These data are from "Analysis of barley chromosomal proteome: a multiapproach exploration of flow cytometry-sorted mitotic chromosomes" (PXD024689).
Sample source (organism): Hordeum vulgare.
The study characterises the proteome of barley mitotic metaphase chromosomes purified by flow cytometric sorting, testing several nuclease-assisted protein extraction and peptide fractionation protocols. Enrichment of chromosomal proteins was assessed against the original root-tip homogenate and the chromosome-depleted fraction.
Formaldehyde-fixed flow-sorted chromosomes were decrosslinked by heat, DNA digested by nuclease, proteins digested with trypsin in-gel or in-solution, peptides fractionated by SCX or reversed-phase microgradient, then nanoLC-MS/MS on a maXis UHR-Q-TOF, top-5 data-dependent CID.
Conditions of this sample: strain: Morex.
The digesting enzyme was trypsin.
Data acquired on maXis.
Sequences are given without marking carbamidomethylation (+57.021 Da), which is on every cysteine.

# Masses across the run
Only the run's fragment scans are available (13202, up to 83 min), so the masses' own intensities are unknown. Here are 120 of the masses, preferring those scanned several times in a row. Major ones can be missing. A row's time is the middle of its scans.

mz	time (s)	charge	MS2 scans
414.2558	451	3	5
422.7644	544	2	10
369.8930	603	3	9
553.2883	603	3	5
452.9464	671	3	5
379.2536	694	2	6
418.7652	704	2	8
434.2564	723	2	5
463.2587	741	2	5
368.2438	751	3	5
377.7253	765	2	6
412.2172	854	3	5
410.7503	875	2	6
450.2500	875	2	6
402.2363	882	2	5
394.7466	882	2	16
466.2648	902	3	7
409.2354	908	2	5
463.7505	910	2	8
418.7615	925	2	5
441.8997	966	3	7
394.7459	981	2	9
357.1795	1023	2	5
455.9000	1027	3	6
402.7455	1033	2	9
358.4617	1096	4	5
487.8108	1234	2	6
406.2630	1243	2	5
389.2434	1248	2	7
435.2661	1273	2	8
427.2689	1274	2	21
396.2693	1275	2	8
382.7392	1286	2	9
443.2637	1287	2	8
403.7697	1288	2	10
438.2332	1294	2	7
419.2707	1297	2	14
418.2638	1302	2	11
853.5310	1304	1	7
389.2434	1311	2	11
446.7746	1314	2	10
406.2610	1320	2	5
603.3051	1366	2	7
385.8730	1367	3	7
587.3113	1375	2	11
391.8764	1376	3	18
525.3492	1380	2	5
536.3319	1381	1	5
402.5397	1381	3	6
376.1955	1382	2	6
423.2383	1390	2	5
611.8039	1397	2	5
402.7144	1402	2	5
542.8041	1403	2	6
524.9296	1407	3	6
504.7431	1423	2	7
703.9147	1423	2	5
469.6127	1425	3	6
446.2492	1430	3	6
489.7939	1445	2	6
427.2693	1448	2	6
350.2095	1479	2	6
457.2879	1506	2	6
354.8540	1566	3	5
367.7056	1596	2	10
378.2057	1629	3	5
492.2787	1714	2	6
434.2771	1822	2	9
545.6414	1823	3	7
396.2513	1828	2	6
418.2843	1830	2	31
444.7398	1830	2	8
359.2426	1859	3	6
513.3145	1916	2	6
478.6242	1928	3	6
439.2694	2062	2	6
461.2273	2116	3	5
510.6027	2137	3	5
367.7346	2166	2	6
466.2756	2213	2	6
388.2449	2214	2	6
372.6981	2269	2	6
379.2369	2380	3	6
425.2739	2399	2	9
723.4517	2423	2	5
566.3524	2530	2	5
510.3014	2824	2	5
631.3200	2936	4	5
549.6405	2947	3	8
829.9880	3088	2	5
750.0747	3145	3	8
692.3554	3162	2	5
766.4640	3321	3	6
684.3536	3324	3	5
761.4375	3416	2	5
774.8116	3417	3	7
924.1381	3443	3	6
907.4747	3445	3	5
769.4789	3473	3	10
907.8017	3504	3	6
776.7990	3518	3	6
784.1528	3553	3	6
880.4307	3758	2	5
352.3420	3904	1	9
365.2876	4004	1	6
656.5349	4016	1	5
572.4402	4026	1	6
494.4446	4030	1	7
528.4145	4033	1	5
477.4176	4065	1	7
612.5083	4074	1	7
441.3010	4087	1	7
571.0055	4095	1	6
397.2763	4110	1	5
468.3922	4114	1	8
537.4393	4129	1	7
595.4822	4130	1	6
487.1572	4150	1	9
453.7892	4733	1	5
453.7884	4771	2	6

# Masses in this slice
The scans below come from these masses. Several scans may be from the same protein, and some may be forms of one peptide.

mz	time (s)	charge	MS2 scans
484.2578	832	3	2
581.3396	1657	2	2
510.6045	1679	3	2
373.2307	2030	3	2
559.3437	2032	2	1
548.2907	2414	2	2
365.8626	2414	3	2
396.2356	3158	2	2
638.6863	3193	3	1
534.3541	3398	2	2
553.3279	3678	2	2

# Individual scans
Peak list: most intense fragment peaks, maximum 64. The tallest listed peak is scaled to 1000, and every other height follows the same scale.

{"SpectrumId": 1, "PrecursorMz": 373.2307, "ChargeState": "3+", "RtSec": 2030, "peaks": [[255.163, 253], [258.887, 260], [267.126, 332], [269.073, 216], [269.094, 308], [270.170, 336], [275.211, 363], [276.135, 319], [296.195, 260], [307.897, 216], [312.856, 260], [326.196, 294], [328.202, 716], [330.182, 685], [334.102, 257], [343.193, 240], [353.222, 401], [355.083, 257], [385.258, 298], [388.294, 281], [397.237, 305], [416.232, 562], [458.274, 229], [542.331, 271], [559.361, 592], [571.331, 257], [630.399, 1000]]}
Ranked matches:
#1 LNLFAGNLKK 90%
From: Predicted protein (LOC123432180, F2DGR3)
What each peak is: 275.21 is y2, 276.14 is FAG internal, 388.29 is y3, 542.33 is y5-NH3, 559.36 is y5, 630.40 is y6

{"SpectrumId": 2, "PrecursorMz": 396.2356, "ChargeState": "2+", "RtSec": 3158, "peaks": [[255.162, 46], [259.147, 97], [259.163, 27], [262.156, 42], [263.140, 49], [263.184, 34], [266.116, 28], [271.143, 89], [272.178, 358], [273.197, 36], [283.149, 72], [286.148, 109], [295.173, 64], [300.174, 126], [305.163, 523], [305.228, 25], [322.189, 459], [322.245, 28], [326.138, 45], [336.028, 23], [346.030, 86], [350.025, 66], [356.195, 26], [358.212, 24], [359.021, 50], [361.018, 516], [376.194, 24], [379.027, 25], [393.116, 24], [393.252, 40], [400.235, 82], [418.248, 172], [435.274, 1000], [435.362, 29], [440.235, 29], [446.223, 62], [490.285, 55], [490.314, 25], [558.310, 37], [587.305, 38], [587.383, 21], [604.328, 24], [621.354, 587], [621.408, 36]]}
Ranked matches: none found

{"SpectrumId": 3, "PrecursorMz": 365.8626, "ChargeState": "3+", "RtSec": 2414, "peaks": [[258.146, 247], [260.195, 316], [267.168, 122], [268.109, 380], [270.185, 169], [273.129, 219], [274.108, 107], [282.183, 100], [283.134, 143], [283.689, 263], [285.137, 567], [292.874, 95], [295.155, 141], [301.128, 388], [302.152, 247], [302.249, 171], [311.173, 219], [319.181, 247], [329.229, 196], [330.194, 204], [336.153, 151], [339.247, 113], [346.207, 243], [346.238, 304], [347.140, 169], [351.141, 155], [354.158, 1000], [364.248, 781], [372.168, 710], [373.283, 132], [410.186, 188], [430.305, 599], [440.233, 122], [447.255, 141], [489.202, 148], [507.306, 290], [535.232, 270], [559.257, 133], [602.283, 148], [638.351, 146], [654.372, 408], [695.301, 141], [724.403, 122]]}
Ranked matches:
#1 SFHYMGLLK 99%
From: Eukaryotic translation initiation factor 3 subunit J (F2D788)
What each peak is: 260.20 is y2, 302.15 is MGL internal, 354.16 is b3-H2O, 372.17 is b3, 373.28 is y3, 430.31 is y4, 535.23 is b4, 724.40 is y6

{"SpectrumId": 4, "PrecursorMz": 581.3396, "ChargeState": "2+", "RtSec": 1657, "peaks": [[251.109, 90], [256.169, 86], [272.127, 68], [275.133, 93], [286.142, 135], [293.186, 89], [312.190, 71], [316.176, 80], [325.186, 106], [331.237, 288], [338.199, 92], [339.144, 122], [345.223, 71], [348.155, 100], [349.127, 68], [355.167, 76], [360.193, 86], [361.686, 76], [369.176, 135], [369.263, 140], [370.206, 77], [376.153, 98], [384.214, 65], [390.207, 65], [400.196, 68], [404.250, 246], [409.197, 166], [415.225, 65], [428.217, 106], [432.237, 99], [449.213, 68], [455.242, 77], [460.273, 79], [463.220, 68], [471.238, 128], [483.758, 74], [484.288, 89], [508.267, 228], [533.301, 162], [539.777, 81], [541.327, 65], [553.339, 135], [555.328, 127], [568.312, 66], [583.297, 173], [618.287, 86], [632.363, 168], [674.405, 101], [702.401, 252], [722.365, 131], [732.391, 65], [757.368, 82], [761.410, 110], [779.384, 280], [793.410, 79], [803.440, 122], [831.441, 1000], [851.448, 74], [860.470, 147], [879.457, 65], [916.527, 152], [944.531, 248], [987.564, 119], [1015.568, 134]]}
Ranked matches:
#1 LVRDAFELAK 99%
From: AAA+ ATPase domain-containing protein (LOC123401345, A0A8I6Y5V6)
What each peak is: 331.24 is y3, 348.16 is AFE internal, 369.26 is b3, 390.21 is FEL internal, 460.27 is y4, 484.29 is b4, 555.33 is b5, 674.41 is a6, 702.40 is b6, 793.41 is y7, 803.44 is a7, 831.44 is b7, 916.53 is a8, 944.53 is b8, 987.56 is a9, 1015.57 is b9

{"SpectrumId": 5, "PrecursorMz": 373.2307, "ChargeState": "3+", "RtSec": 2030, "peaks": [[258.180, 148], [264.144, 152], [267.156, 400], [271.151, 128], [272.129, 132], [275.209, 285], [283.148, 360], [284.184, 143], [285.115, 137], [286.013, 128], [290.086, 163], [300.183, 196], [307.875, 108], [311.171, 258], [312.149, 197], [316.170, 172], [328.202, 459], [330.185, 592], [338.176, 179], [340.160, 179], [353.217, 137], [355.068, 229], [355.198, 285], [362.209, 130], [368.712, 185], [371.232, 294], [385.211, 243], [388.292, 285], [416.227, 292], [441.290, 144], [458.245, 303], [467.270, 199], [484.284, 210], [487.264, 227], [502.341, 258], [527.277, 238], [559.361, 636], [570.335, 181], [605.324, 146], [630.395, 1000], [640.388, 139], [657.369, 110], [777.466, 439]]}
The same precursor as scan 1 and at about the same time. The peaks in common include that scan's y2, y3, y5 and y6.
Ranked matches:
#1 LNLFAGNLKK 99%
From: Predicted protein (LOC123432180, F2DGR3)
What each peak is: 258.18 is y2-NH3, 275.21 is y2, 388.29 is y3, 502.34 is y4, 559.36 is y5, 630.40 is y6, 777.47 is y7

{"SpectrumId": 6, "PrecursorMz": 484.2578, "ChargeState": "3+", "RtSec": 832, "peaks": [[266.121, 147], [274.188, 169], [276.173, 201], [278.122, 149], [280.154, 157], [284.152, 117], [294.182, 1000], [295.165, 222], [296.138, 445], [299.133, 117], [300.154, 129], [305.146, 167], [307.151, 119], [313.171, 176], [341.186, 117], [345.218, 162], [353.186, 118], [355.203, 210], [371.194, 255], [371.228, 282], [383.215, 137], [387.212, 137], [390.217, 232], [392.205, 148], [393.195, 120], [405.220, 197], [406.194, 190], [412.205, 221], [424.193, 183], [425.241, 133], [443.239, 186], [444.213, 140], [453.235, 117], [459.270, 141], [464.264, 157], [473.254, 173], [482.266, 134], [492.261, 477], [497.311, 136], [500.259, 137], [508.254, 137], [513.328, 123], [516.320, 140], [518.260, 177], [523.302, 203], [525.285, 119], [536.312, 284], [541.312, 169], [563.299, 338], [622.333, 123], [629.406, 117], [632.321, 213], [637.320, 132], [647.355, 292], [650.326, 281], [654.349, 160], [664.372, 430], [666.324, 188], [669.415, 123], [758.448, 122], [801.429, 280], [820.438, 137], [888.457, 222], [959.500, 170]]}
Ranked matches:
#1 HASPVASHQLEFK 99%
From: glycerol kinase (LOC123428161, A0A8I6X827)
What each peak is: 276.17 is y2-H2O, 294.18 is y2, 296.14 is b3, 353.19 is QLE-H2O internal, 355.20 is ASPV internal, 371.19 is QLE internal, 393.20 is b4, 405.22 is y3-H2O, 464.26 is a5, 492.26 is b5, 508.25 is HQLE internal, 536.31 is y4, 563.30 is b6, 622.33 is a7, 632.32 is b7-H2O, 650.33 is b7, 664.37 is y5, 801.43 is y6, 888.46 is y7, 959.50 is y8

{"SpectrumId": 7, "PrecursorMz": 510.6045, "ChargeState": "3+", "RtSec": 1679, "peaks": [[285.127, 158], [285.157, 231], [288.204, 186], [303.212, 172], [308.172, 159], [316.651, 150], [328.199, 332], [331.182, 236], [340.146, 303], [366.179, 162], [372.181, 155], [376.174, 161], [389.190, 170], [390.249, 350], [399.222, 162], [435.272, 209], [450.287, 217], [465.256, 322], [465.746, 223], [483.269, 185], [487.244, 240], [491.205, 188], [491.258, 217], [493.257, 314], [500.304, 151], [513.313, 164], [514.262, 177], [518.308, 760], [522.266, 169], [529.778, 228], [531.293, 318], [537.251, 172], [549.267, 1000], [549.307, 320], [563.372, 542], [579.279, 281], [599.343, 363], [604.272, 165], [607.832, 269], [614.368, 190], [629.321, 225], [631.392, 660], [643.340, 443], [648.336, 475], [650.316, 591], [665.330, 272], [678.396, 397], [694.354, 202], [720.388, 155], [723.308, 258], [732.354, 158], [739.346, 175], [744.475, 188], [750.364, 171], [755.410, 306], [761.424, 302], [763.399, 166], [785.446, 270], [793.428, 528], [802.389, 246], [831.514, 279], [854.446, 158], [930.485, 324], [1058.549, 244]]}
Ranked matches:
#1 LMAGVGAHDDLFRK 99%
From: Predicted protein (LOC123432180, F2DGR3)
What each peak is: 285.16 is AGVG internal, 303.21 is y2, 450.29 is y3, 465.75 is y7^2+, 529.78 is y9^2+, 563.37 is y4, 643.34 is y12^2+, 678.40 is y5, 793.43 is y6, 930.49 is y7, 1058.55 is y9

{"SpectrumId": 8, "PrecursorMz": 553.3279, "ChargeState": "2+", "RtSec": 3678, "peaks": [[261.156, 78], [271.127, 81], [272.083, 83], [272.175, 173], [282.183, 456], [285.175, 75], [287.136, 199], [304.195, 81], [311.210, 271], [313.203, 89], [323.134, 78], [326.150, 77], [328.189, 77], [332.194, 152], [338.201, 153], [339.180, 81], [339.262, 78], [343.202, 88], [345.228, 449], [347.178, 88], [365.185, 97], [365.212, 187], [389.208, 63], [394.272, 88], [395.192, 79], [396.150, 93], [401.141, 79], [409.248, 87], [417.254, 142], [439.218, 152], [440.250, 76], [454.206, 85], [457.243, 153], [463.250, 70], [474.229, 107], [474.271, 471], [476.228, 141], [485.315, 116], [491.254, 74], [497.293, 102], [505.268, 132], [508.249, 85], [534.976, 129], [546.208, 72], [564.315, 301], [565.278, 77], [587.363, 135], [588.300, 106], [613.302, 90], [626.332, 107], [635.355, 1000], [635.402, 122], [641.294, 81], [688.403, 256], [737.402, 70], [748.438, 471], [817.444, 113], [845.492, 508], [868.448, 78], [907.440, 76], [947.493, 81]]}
Ranked matches:
#1 LFPLAFLER 99%
From: Ribosomal RNA-processing protein 43 (LOC123447761, A0A8I6XX58)
What each peak is: 282.18 is PLA internal, 287.14 is y2-NH3, 564.32 is y4, 635.36 is y5, 748.44 is y6, 845.49 is y7

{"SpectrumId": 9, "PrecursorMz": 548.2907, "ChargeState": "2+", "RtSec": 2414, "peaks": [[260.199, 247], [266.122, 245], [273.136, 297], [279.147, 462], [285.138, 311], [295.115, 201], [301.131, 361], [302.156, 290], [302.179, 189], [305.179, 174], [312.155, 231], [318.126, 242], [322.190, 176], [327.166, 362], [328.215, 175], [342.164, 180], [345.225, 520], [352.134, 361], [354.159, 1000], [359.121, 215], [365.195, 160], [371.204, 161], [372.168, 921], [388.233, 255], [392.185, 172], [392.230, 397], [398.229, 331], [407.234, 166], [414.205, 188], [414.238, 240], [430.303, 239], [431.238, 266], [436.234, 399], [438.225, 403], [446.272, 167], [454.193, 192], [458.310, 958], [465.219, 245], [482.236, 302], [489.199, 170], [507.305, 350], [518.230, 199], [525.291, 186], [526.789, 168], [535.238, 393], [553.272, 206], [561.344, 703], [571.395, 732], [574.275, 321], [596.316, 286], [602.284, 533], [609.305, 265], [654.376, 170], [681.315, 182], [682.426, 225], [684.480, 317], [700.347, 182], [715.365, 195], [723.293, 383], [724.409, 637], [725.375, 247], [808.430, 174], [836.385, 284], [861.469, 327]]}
The same neutral mass as scan 3, in a different charge state and at about the same time. Shared peaks include that scan's b3, b4, y2, y4 and y6.
Ranked matches:
#1 SFHYMGLLK 99%
From: Eukaryotic translation initiation factor 3 subunit J (F2D788)
What each peak is: 260.20 is y2, 302.16 is MGL internal, 352.13 is YMG internal, 354.16 is b3-H2O, 372.17 is b3, 430.30 is y4, 431.24 is y7^2+, 465.22 is YMGL internal, 535.24 is b4, 561.34 is y5, 723.29 is b6, 724.41 is y6, 836.39 is b7, 861.47 is y7

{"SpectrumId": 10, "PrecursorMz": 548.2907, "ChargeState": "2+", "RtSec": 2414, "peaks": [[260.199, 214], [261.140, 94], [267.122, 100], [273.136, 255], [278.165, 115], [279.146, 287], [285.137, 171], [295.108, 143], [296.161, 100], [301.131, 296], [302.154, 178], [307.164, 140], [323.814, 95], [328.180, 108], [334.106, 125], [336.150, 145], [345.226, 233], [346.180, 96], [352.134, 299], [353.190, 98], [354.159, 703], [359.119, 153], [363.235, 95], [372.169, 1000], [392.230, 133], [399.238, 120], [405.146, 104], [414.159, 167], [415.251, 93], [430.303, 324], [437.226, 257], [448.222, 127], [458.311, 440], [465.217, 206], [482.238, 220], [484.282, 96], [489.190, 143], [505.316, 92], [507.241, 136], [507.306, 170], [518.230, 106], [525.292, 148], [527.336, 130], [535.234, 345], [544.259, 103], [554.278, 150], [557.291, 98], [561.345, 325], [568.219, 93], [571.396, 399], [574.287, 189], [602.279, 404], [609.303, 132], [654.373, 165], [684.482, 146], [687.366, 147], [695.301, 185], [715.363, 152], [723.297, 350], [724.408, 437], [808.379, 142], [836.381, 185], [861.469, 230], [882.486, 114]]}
The same precursor as scan 9 and at about the same time. Shared peaks include scan 9's b4, b6, b7, y2, y4, y5, y6 and y7.
Ranked matches:
#1 SFHYMGLLK 99%
From: Eukaryotic translation initiation factor 3 subunit J (F2D788)
What each peak is: 260.20 is y2, 302.15 is MGL internal, 352.13 is YMG internal, 354.16 is b3-H2O, 372.17 is b3, 430.30 is y4, 465.22 is YMGL internal, 507.24 is a4, 535.23 is b4, 561.35 is y5, 695.30 is a6, 723.30 is b6, 724.41 is y6, 836.38 is b7, 861.47 is y7

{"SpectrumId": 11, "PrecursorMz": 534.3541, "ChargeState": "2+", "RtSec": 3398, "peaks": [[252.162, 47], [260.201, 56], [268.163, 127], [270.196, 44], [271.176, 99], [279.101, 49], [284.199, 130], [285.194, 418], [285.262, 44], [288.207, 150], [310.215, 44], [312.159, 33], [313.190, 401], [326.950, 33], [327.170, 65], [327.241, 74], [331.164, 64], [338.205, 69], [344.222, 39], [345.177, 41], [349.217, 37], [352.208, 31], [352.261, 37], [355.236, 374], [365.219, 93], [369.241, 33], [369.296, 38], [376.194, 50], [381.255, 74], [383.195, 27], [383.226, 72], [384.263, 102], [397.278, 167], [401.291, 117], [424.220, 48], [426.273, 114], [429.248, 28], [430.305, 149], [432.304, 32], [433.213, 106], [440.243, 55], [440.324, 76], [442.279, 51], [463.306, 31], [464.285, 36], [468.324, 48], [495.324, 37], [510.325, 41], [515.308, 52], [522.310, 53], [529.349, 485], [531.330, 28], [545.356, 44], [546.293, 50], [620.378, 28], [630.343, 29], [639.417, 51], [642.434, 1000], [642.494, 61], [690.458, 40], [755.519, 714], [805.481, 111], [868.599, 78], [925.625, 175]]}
Ranked matches:
#1 AAGLILQLIR 99%
From: RuvB-like helicase (F2ECJ6)
What each peak is: 270.20 is y2-H2O, 271.18 is y2-NH3, 284.20 is GLI internal, 285.19 is a4, 288.21 is y2, 313.19 is b4, 355.24 is ILQ internal, 384.26 is y3-NH3, 401.29 is y3, 426.27 is b5, 468.32 is LILQ internal, 529.35 is y4, 642.43 is y5, 755.52 is y6, 868.60 is y7, 925.63 is y8

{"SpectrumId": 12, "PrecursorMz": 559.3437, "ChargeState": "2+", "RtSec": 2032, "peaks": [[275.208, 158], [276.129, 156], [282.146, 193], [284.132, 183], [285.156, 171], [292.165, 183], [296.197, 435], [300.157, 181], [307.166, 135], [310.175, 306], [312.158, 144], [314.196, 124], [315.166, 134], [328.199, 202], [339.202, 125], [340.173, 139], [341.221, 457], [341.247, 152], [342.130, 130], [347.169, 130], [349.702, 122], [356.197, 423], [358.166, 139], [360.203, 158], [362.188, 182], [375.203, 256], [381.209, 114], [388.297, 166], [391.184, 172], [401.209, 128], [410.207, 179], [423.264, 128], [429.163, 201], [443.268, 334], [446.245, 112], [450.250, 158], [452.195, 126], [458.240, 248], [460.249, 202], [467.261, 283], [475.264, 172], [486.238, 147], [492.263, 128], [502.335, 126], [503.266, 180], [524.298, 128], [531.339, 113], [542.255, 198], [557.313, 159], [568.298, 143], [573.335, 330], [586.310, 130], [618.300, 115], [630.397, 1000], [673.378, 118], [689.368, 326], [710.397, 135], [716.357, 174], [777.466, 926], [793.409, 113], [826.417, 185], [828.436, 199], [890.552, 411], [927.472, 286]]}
The same neutral mass as scan 1, in a different charge state and at about the same time. Recurring here: scan 1's y2, y3 and y6.
Ranked matches:
#1 LNLFAGNLKK 98%
From: Predicted protein (LOC123432180, F2DGR3)
What each peak is: 275.21 is y2, 285.16 is GNL internal, 341.22 is b3, 356.20 is AGNL internal, 375.20 is NLF internal, 388.30 is y3, 446.25 is NLFA internal, 502.34 is y4, 630.40 is y6, 777.47 is y7, 890.55 is y8
Probable second peptide in the scan: EAVELPLTHHELYK [z=3] - 300.16 is b3, 310.18 is y2, 423.26 is y3, 689.37 is y5, 927.47 is y7

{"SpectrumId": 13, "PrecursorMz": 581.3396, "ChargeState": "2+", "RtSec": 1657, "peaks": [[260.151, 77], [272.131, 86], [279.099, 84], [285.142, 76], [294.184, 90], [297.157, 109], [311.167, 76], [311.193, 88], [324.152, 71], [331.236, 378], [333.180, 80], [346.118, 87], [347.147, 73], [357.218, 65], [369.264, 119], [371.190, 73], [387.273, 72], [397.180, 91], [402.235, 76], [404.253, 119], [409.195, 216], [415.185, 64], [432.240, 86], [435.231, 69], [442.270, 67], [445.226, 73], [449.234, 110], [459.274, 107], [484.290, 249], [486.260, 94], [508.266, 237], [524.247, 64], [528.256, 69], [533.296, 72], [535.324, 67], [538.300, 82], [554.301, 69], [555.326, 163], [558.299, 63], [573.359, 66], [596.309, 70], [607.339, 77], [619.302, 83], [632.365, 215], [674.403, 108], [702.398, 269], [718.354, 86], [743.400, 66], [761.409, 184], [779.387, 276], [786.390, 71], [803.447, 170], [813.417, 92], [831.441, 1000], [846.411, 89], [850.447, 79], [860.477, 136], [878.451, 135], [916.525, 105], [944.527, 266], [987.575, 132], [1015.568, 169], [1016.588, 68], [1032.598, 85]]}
The same precursor as scan 4 and at about the same time. Recurring here: that scan's b3, b4, b5, b6, b7, b8, b9 and y3.
Ranked matches:
#1 LVRDAFELAK 99%
From: AAA+ ATPase domain-containing protein (LOC123401345, A0A8I6Y5V6)
What each peak is: 331.24 is y3, 369.26 is b3, 442.27 is y4-H2O, 484.29 is b4, 538.30 is b5-NH3, 555.33 is b5, 674.40 is a6, 702.40 is b6, 803.45 is a7, 831.44 is b7, 916.53 is a8, 944.53 is b8, 987.58 is a9, 1015.57 is b9

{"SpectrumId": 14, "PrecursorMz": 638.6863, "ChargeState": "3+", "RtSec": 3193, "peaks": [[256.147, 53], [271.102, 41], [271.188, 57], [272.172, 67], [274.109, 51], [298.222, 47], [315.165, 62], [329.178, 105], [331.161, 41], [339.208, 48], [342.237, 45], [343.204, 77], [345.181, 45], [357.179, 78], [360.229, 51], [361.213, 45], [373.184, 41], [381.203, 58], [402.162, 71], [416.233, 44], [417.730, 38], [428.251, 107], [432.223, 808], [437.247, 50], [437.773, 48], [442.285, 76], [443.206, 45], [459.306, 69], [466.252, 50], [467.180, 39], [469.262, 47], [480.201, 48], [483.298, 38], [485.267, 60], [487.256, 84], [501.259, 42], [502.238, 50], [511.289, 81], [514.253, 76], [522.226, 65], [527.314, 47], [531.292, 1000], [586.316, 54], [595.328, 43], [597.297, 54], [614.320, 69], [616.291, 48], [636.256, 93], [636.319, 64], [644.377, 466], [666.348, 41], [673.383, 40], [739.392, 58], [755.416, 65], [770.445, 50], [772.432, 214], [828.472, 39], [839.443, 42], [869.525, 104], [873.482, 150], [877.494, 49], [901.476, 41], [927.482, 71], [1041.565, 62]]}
Ranked matches:
#1 LQSDAVKDAITQIVGEAR 90%
From: Ribosomal protein (LOC123407530, F2E390)
What each peak is: 329.18 is b3, 357.18 is VGEA internal, 402.16 is QSDA internal, 428.25 is KDAI internal, 432.22 is y4, 437.25 is y8^2+, 485.27 is y9-NH3^2+, 531.29 is y5, 597.30 is b6-NH3, 614.32 is b6, 644.38 is y6, 755.42 is y7-NH3, 772.43 is y7, 839.44 is b8-H2O, 873.48 is y8, 1041.57 is b10

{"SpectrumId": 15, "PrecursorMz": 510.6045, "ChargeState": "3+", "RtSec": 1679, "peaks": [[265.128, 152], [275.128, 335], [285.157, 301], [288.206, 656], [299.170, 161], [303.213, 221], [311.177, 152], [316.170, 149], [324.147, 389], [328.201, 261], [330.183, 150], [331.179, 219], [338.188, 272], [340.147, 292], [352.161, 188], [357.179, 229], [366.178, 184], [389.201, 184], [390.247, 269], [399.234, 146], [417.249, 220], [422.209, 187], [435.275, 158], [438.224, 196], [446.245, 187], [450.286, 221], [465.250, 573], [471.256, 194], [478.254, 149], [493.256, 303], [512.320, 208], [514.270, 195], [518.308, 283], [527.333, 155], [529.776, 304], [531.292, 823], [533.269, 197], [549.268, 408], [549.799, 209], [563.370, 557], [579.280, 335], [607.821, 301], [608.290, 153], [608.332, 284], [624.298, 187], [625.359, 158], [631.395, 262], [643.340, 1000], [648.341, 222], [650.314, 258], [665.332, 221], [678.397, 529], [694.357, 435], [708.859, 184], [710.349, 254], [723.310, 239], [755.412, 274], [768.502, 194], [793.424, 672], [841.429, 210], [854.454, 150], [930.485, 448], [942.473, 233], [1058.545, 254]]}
The same precursor as scan 7 and at about the same time. Recurring here: that scan's y3, y4, y5, y6, y7, y9, y9^2+ and y12^2+.
Ranked matches:
#1 LMAGVGAHDDLFRK 99%
From: Predicted protein (LOC123432180, F2DGR3)
What each peak is: 285.16 is AGVG internal, 303.21 is y2, 316.17 is b3, 450.29 is y3, 529.78 is y9^2+, 563.37 is y4, 607.82 is y11^2+, 643.34 is y12^2+, 678.40 is y5, 708.86 is y13^2+, 793.42 is y6, 930.49 is y7, 1058.55 is y9

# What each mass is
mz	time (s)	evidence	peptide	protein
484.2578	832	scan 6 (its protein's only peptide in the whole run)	HASPVASHQLEFK	glycerol kinase (A0A8I6X827) (rests on one peptide)
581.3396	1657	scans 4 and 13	LVRDAFELAK	AAA+ ATPase domain-containing protein (A0A8I6Y5V6)
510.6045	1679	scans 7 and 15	LMAGVGAHDDLFRK	Predicted protein (F2DGR3)
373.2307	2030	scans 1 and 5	LNLFAGNLKK	Predicted protein (F2DGR3)
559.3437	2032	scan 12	LNLFAGNLKK	Predicted protein (F2DGR3)
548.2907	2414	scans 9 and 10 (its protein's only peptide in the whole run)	SFHYMGLLK	Eukaryotic translation initiation factor 3 subunit J (F2D788) (rests on one peptide)
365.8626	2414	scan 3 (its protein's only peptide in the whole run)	SFHYMGLLK	Eukaryotic translation initiation factor 3 subunit J (F2D788) (rests on one peptide)
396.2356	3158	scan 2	unlabelled	-
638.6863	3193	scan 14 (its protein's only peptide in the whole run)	LQSDAVKDAITQIVGEAR	Ribosomal protein (F2E390) (rests on one peptide)
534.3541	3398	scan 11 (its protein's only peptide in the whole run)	AAGLILQLIR	RuvB-like helicase (F2ECJ6) (rests on one peptide)
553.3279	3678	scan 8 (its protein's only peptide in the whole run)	LFPLAFLER	Ribosomal RNA-processing protein 43 (A0A8I6XX58) (rests on one peptide)

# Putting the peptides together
- Scans 1, 5, 7, 12 and 15: 2 peptides of Predicted protein (LOC123432180, F2DGR3). These scans cover residues 505-514 and 600-613 of its 870 residues.